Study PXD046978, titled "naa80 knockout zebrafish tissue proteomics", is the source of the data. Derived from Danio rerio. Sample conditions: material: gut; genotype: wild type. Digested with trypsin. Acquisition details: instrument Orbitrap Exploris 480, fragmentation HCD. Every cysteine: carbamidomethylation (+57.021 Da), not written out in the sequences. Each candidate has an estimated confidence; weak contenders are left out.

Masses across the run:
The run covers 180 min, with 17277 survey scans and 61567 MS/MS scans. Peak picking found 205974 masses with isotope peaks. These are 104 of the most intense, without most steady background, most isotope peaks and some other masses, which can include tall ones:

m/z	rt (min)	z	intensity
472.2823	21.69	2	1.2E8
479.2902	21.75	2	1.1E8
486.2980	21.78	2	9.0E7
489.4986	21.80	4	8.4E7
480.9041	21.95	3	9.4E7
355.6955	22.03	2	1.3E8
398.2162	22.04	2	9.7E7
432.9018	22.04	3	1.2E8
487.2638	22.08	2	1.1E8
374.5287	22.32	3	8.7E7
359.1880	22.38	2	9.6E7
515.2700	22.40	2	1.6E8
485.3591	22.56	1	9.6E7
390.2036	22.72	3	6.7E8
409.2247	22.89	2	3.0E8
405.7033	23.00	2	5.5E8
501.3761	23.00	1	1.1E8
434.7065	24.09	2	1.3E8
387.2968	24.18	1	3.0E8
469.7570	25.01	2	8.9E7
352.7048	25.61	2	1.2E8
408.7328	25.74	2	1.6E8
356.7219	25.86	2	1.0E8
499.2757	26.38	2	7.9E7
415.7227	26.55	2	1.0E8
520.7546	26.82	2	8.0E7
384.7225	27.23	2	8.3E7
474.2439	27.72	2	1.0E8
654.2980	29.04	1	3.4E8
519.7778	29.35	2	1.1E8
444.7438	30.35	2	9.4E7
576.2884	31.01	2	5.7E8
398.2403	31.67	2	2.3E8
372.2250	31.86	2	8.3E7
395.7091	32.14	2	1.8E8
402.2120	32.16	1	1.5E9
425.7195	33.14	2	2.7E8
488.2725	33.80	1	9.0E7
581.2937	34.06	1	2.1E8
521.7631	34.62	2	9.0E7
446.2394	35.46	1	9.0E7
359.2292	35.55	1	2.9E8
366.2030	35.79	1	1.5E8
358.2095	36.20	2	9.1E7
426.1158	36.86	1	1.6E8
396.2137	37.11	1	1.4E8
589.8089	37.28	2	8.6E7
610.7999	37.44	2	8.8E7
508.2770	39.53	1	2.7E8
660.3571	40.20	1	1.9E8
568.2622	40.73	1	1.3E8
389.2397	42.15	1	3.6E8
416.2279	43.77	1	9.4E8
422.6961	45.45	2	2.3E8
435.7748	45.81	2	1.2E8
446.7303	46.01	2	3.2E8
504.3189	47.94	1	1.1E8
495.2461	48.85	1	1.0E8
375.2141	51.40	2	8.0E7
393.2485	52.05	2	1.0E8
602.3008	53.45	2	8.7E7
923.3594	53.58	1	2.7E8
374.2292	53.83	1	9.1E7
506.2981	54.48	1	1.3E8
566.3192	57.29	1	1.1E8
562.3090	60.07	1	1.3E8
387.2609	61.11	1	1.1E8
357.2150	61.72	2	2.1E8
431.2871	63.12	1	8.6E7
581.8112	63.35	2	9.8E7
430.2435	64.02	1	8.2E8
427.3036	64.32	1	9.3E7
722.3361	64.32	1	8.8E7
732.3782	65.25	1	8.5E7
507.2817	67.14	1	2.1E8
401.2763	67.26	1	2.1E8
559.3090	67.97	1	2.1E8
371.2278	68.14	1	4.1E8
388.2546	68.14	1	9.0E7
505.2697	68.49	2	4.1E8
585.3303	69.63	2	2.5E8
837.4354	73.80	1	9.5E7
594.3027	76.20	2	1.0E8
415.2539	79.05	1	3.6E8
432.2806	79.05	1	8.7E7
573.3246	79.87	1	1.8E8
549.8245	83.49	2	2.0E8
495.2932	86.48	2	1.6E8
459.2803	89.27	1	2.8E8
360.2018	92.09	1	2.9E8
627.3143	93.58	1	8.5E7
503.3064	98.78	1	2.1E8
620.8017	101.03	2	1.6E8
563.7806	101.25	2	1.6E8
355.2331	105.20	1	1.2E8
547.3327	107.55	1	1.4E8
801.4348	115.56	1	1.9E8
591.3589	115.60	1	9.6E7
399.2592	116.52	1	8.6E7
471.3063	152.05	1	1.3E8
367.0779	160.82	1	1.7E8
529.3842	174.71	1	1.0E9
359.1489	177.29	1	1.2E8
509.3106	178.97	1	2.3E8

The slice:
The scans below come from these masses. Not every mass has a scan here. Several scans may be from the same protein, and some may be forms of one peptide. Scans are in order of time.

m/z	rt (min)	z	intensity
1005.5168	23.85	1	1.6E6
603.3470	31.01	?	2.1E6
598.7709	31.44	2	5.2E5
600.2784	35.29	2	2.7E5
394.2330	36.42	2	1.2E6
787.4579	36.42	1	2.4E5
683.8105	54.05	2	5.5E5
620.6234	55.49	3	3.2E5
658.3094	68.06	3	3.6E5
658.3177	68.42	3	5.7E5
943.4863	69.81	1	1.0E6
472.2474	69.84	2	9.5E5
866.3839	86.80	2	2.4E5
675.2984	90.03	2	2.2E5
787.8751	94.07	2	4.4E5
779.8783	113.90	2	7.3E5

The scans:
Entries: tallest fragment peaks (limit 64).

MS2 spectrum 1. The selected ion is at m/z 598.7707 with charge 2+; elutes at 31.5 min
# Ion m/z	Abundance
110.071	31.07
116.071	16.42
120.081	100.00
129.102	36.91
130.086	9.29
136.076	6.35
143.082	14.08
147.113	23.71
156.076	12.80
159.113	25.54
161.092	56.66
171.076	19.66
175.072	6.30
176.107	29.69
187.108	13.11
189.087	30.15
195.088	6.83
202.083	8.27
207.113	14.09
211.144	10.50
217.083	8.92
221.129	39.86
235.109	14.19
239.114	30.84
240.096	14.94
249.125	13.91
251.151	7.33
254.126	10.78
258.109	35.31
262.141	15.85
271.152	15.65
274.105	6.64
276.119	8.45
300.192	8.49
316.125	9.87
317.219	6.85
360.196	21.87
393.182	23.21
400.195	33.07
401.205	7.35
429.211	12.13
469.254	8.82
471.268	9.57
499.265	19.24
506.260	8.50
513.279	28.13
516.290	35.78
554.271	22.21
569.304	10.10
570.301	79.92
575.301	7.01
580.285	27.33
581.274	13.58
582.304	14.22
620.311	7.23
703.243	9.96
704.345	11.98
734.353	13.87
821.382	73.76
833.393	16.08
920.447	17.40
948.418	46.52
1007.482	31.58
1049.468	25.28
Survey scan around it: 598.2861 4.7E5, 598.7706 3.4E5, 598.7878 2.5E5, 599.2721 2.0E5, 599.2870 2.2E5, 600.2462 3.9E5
Marked peaks:
  120.081 F immonium
  129.102 y1-H2O
  130.086 y1-NH3
  147.113 y1
  221.129 a2
  249.125 b2
  300.192 y3-NH3
  317.219 y3
  575.301 y5
  704.345 y6
  833.393 y7
  948.418 y8
  1049.468 y9
First choice: FTDEEEEAVK (firm)
Further peaks fit a co-eluting peptide: TSSVSNNIMDK [z=2] - b2 189.087, y2 262.141, b3 276.119, y3 393.182, y5 620.311, y6 734.353, y7 821.382, y8 920.447, y9 1007.482

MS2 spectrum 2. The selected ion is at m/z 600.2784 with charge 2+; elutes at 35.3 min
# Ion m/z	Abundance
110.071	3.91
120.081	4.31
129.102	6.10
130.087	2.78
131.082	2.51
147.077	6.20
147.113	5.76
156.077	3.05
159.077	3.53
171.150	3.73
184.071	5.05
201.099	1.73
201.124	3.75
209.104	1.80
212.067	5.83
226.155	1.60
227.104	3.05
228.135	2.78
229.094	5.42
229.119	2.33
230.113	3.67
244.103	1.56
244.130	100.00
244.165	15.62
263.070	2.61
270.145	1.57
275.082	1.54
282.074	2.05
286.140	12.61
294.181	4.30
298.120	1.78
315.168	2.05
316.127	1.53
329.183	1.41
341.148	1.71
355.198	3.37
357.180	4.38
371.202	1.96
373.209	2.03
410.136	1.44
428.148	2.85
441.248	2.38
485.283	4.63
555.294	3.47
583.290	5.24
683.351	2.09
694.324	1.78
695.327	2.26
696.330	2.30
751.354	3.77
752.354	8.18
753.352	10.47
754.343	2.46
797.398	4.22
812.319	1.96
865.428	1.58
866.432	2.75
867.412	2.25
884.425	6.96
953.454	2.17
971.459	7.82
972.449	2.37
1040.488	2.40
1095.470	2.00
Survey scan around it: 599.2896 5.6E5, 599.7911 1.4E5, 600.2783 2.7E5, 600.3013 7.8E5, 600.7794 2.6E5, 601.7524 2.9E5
Marked peaks:
  120.081 F immonium
  129.102 y1-H2O
  130.087 y1-NH3
  147.113 y1
  201.099 a2
  212.067 b2-NH3
  229.094 b2
  294.181 y2
  298.120 b3-H2O
  316.127 b3
  441.248 y3
  555.294 y4
  683.351 y5
  797.398 y6
  867.412 y7-NH3
  884.425 y7
  953.454 y8-H2O
  971.459 y8
First choice: NNSSNQNFFK (firm)

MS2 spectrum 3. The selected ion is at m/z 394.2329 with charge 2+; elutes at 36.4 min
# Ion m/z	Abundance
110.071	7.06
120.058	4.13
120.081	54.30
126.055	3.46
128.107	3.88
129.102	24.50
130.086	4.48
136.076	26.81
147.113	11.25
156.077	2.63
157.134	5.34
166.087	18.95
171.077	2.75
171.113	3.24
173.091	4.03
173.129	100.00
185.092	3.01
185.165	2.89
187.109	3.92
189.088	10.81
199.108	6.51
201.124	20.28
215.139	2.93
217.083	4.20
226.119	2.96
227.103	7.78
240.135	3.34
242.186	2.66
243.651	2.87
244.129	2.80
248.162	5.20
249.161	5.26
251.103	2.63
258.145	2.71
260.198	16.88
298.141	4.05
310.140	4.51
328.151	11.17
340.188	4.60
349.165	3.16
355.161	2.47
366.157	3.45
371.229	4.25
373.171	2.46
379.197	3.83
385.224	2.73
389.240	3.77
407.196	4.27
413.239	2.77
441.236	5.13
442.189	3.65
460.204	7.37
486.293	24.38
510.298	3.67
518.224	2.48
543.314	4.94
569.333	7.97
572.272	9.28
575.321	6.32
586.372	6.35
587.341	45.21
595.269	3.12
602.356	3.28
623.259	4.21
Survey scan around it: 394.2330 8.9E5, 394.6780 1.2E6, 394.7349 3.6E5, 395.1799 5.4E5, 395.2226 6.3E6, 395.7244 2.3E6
Marked peaks:
  129.102 y1-H2O
  130.086 y1-NH3
  147.113 y1
  171.113 int TP-CO
  173.129 a2
  199.108 int TP
  201.124 b2
  215.139 int IT
  227.103 int PE
  242.186 y2-H2O
  243.651 y4++
  260.198 y2
  310.140 int TPE-H2O
  328.151 int TPE
  340.188 int PEL
  371.229 y3-H2O
  385.224 parent-H2O++
  389.240 y3
  441.236 int ITPE
  486.293 y4
  569.333 y5-H2O
  587.341 y5
First choice: SITPELK (firm)

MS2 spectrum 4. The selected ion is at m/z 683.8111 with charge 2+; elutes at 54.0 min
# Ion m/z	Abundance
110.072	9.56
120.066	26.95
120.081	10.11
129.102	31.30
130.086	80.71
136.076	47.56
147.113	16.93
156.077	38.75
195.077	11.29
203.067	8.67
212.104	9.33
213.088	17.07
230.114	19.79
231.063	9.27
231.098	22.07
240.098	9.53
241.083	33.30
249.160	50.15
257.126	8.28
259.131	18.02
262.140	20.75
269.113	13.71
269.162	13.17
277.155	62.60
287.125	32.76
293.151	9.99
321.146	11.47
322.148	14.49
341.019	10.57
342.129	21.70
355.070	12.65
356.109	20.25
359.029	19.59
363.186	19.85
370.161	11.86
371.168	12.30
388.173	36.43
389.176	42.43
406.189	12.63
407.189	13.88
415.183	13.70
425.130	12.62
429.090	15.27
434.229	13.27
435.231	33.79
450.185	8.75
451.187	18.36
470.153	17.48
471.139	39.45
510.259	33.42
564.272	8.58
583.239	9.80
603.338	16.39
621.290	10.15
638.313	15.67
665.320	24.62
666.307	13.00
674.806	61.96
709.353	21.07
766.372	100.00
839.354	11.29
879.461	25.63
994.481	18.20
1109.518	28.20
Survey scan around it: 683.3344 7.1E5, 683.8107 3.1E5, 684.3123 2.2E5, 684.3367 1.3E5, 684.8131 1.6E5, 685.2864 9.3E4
Marked peaks:
  120.081 F immonium
  129.102 y1-H2O
  130.086 y1-NH3
  147.113 y1
  203.067 int DD-CO
  230.114 a2
  231.063 int DD
  240.098 b2-H2O
  241.083 b2-NH3
  257.126 int GAQ
  262.140 y2
  356.109 b3-NH3
  363.186 y3
  470.153 b4-H2O
  471.139 b4-NH3
  510.259 y4
  583.239 b5-H2O
  621.290 y5-NH3
  638.313 y5
  674.806 parent-H2O++
  709.353 y6
  766.372 y7
  839.354 b8-H2O
  879.461 y8
  994.481 y9
  1109.518 y10
First choice: QEDDLGAQFTDK (firm)

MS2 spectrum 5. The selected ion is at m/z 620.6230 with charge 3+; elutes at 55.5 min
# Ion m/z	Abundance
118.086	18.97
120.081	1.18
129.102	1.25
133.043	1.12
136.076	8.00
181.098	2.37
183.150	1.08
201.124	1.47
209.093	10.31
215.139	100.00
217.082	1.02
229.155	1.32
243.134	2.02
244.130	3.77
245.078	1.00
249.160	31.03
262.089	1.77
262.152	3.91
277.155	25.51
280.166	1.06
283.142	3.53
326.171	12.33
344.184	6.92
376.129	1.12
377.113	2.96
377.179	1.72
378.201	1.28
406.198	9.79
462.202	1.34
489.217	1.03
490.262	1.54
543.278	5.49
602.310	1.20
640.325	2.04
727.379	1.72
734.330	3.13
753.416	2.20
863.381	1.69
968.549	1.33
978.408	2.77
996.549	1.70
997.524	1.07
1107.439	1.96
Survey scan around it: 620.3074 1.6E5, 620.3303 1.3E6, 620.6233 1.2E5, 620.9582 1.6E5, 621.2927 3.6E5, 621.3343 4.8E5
Marked peaks:
  244.130 b2
  262.152 y2
  377.179 y3
  490.262 y4
  543.278 b5
  640.325 b6
  734.330 y6
  753.416 b7
  863.381 y7
  978.408 y8
  1107.439 y9
First choice: KDLGEPIEDEDELDSR (good)

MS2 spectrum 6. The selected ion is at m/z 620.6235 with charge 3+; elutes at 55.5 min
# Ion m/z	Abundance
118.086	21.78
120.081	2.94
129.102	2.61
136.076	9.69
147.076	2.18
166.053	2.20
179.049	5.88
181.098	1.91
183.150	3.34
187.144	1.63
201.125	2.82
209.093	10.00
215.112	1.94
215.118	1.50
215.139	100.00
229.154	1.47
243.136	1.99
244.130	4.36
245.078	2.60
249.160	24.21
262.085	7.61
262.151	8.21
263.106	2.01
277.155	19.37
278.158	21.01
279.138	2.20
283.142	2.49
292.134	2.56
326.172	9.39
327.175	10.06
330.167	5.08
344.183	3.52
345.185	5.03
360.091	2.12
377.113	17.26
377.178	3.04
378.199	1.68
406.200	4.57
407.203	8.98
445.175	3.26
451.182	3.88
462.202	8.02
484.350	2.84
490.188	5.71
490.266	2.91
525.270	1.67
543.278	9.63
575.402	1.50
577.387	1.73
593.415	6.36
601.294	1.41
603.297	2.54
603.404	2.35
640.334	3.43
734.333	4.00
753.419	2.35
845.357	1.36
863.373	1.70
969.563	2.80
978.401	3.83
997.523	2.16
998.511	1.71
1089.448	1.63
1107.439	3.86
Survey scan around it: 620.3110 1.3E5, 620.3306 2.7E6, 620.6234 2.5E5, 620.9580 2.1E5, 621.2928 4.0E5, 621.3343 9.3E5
Same precursor as scan 5 and at about the same time. Recurring here: scan 5's b7, y2, y3, y4, y6, y7, y8 and y9.
Marked peaks:
  244.130 b2
  262.151 y2
  377.178 y3
  490.266 y4
  525.270 b5-H2O
  543.278 b5
  601.294 y5-H2O
  640.334 b6
  734.333 y6
  753.419 b7
  845.357 y7-H2O
  863.373 y7
  978.401 y8
  1089.448 y9-H2O
  1107.439 y9
First choice: KDLGEPIEDEDELDSR (good)

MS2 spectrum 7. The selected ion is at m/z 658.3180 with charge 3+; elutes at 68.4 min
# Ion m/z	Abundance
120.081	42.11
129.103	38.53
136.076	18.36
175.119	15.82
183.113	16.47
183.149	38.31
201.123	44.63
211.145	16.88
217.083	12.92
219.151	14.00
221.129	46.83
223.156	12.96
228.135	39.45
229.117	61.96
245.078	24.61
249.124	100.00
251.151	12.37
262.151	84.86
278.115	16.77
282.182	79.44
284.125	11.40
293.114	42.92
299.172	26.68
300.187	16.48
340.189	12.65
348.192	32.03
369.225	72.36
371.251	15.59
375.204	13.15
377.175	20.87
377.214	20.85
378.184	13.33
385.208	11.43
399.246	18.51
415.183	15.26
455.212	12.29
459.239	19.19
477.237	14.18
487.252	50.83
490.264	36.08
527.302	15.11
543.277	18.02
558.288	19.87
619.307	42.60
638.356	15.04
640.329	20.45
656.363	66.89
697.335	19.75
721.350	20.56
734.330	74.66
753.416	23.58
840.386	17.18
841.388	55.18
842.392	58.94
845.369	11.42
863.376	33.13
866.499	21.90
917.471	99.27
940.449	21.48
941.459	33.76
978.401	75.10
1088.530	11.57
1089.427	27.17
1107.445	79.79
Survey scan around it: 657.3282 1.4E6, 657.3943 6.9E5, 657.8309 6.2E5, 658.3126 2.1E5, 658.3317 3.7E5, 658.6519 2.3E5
Against scan 6, the neutral mass is about 113.08 Da heavier. Shared peaks include scan 6's y2, y3, y4, y6, y7, y8 and y9. Shifted by that mass: scan 6's b5 to 656.363 (b6 here), b6 to 753.416 (b7 here), b7 to 866.499 (b8 here).
Marked peaks:
  175.119 y1
  262.151 y2
  284.125 int GEP
  340.189 b3-NH3
  377.175 y3
  377.214 b7++
  415.183 int DLGE
  455.212 int PIED
  490.264 y4
  619.307 y5
  638.356 b6-H2O
  656.363 b6
  734.330 y6
  753.416 b7
  845.369 y7-H2O
  863.376 y7
  866.499 b8
  978.401 y8
  1089.427 y9-H2O
  1107.445 y9
First choice: LKDLGEPIEDEDELDSR (firm)
Further peaks fit a co-eluting peptide: GGLFVGSPDDPPR [z=2] - b3 228.135, y3 369.225, b4 375.204, y8 840.386

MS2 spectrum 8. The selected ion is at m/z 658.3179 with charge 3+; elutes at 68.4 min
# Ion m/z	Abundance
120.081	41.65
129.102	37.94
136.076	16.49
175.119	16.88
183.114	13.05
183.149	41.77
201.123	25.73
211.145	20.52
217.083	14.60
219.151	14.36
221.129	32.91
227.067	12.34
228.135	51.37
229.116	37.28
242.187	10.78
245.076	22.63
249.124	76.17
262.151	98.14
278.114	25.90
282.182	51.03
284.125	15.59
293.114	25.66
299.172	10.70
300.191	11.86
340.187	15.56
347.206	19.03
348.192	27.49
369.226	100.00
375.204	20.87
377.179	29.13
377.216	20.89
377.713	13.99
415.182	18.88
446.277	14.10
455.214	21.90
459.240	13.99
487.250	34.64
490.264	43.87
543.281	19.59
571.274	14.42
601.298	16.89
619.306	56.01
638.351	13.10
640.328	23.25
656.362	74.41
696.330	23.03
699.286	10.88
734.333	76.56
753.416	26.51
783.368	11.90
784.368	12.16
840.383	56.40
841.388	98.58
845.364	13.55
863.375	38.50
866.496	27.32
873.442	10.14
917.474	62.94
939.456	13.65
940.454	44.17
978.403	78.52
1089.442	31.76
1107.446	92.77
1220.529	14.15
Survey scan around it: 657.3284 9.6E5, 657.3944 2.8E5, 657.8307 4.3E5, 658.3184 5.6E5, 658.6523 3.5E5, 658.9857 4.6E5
Same precursor as scan 7 and at about the same time. Shared peaks include scan 7's y2, y3, y4, y5, y6, y7, y8 and y9.
Marked peaks:
  175.119 y1
  242.187 b2
  262.151 y2
  284.125 int GEP
  340.187 b3-NH3
  377.179 y3
  415.182 int DLGE
  455.214 int PIED
  490.264 y4
  601.298 y5-H2O
  619.306 y5
  638.351 b6-H2O
  656.362 b6
  699.286 int PIEDED
  734.333 y6
  753.416 b7
  845.364 y7-H2O
  863.375 y7
  866.496 b8
  978.403 y8
  1089.442 y9-H2O
  1107.446 y9
  1220.529 y10
First choice: LKDLGEPIEDEDELDSR (firm)
Further peaks fit a co-eluting peptide: GGLFVGSPDDPPR [z=2] - b3 228.135, y3 369.226, b4 375.204, y6 696.330, y7 783.368, y8 840.383, y9 939.456

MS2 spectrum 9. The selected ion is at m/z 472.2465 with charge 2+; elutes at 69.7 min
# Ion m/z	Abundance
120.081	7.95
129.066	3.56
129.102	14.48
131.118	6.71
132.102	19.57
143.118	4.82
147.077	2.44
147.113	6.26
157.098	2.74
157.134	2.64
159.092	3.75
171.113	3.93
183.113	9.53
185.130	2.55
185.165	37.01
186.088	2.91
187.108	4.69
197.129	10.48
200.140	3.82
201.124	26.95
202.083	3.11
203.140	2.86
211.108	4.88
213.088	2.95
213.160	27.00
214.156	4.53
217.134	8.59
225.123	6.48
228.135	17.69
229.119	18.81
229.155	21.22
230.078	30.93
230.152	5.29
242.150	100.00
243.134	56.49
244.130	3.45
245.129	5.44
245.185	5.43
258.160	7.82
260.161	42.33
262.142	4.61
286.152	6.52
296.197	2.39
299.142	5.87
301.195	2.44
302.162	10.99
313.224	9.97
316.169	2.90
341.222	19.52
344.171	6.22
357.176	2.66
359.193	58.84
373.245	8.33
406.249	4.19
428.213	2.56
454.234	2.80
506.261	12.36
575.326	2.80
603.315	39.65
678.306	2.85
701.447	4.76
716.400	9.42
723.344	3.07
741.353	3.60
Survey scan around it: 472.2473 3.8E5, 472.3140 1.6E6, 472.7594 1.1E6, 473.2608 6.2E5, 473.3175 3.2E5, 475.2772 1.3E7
Marked peaks:
  129.066 b2
  132.102 y1
  185.130 y2-H2O
  203.140 y2
  214.156 a3
  242.150 b3
  260.161 y3
  357.176 b4
  428.213 b5
  723.344 b9-H2O
  741.353 b9
First choice: AGLDAAGQGAL (firm)

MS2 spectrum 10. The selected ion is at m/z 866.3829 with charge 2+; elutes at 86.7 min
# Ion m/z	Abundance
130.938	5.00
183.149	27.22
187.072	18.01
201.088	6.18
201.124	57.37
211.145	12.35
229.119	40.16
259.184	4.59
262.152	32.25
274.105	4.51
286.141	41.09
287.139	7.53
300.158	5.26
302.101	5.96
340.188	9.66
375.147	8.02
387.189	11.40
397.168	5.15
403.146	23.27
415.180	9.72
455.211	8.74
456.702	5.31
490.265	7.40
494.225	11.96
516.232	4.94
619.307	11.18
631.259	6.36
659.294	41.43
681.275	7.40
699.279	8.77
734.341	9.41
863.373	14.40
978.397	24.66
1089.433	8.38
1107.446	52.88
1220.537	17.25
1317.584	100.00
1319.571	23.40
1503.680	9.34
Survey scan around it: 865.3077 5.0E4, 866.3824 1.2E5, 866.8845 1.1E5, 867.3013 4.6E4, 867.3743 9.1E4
Compared with scan 5, this peptide measures about 128.10 Da lighter. Shared peaks include scan 5's y2, y4, y6, y7, y8 and y9. Moved by the same mass: scan 5's b5 to 415.180 (b4 here).
Marked peaks:
  183.149 int PI-CO
  187.072 int GE
  201.124 a2
  211.145 int PI
  229.119 b2
  262.152 y2
  286.141 b3
  300.158 int LGE
  340.188 int EPI
  387.189 a4
  397.168 b4-H2O
  415.180 b4
  455.211 int PIED
  490.265 y4
  494.225 b5-H2O
  619.307 y5
  659.294 y11++
  734.341 y6
  863.373 y7
  978.397 y8
  1089.433 y9-H2O
  1107.446 y9
  1220.537 y10
  1317.584 y11
First choice: DLGEPIEDEDELDSR (firm)

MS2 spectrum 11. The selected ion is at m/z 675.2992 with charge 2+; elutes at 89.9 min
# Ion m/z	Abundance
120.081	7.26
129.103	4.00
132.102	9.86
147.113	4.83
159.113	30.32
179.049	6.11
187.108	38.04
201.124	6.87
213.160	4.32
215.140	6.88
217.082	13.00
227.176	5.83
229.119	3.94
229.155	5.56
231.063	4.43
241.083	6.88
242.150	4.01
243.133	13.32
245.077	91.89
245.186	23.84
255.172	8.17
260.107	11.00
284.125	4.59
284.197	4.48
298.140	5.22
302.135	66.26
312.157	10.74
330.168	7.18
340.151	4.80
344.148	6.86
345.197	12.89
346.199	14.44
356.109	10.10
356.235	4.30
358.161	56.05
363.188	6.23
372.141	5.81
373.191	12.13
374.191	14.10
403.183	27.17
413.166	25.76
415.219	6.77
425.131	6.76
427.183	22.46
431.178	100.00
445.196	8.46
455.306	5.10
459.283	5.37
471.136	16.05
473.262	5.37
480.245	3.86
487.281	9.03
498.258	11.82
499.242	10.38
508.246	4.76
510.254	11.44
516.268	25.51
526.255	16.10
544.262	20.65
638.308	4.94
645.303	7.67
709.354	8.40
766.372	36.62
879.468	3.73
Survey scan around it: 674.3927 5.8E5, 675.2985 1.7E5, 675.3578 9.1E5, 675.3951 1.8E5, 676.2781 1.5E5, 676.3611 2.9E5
Relative to scan 4, this peptide measures about 17.02 Da lighter. Shared peaks include that scan's y1, y3, y4, y5, y6, y7 and y8.
Marked peaks:
  120.081 F immonium
  129.103 y1-H2O
  147.113 y1
  241.083 b2
  356.109 b3
  363.188 y3
  471.136 b4
  510.254 y4
  638.308 y5
  709.354 y6
  766.372 y7
  879.468 y8
First choice: [-17.0265]-QEDDLGAQFTDK (good)

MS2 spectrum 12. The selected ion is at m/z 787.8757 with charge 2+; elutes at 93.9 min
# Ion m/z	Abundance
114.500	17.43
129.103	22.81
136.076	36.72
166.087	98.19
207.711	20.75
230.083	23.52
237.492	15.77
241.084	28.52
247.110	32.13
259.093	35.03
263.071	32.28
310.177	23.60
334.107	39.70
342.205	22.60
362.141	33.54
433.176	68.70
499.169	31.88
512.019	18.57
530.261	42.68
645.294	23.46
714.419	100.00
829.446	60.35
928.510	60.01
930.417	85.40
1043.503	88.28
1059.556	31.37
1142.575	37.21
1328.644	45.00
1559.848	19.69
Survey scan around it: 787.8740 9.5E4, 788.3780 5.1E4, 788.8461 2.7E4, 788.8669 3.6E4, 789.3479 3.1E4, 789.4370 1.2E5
Marked peaks:
  129.103 y1-H2O
  136.076 Y immonium
  247.110 b2
  263.071 int M[+15.9949]D
  310.177 y2
  334.107 int M[+15.9949]DA
  362.141 b3
  433.176 b4
  530.261 y4
  645.294 y5
  930.417 y8
  1043.503 y9
  1142.575 y10
  1328.644 y12
First choice: VM[+15.9949]DAVIGDIDGYYK (firm)

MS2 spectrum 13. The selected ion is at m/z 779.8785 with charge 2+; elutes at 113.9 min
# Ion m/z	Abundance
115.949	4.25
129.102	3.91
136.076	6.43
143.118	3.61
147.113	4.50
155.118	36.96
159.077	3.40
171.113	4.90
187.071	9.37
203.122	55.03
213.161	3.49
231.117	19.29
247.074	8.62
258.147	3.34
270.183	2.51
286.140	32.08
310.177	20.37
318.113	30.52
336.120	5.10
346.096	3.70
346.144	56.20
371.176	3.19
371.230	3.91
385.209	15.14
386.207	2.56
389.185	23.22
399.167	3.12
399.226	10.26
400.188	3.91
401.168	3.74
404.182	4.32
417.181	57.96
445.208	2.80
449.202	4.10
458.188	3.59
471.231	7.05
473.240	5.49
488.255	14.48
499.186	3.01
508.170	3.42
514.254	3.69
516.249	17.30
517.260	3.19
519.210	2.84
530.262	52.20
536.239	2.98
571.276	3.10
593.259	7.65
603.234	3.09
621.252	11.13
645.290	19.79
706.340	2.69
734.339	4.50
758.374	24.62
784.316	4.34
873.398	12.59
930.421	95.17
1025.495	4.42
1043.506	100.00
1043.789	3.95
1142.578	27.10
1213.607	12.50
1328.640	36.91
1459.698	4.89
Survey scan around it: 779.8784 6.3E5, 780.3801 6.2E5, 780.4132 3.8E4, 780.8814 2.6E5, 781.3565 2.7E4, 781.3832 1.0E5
Compared with scan 12, this peptide measures about 15.99 Da lighter. The peaks in common include that scan's y2, y4, y5, y8, y9, y10 and y12. Moved by the same mass: that scan's b2 to 231.117, b3 to 346.144, b4 to 417.181.
Marked peaks:
  129.102 y1-H2O
  136.076 Y immonium
  143.118 int AV-CO
  147.113 y1
  159.077 int DA-CO
  171.113 int AV
  187.071 int DA
  203.122 a2
  213.161 int VI
  231.117 b2
  247.074 int MD
  270.183 int VIG
  286.140 int DAV
  310.177 y2
  318.113 int MDA
  336.120 int DGY
  346.144 b3
  385.209 int VIGD
  389.185 a4
  399.167 b4-H2O
  399.226 int DAVI
  401.168 int GDID
  417.181 b4
  449.202 int IDGY
  473.240 y3
  488.255 a5
  499.186 int DGYY
  516.249 b5
  530.262 y4
  645.290 y5
  758.374 y6
  873.398 y7
  930.421 y8
  1025.495 y9-H2O
  1043.506 y9
  1142.578 y10
  1213.607 y11
  1328.640 y12
First choice: VMDAVIGDIDGYYK (firm)

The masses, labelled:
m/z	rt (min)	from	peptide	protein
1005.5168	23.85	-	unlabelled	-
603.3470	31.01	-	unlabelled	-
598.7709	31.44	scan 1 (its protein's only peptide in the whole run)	FTDEEEEAVK	Uncharacterized protein LOC767632 (Q08CV6) (rests on one peptide)
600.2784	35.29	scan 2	NNSSNQNFFK	uso1
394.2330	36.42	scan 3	SITPELK	slco1d1
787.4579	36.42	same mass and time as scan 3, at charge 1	SITPELK	slco1d1
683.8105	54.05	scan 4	QEDDLGAQFTDK	uso1
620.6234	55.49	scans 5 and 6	KDLGEPIEDEDELDSR	uso1
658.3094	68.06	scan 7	LKDLGEPIEDEDELDSR	uso1
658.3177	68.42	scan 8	LKDLGEPIEDEDELDSR	uso1
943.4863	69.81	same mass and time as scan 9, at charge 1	AGLDAAGQGAL	mb
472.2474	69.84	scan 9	AGLDAAGQGAL	mb
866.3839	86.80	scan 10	DLGEPIEDEDELDSR	uso1
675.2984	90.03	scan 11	[-17.0265]-QEDDLGAQFTDK	uso1
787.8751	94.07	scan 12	VM[+15.9949]DAVIGDIDGYYK	mb
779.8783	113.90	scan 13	VMDAVIGDIDGYYK	mb

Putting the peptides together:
- Scans 2, 4, 5, 6, 7, 8, 10 and 11: 5 peptides of General vesicular transport factor p115 (uso1, Q7ZW40). These scans cover residues 109-120, 246-255 and 923-939 of its 956 residues.
- Scans 9, 12 and 13: 2 peptides of Myoglobin (mb, Q6VN46). These scans cover residues 115-125 and 128-141 of its 147 residues.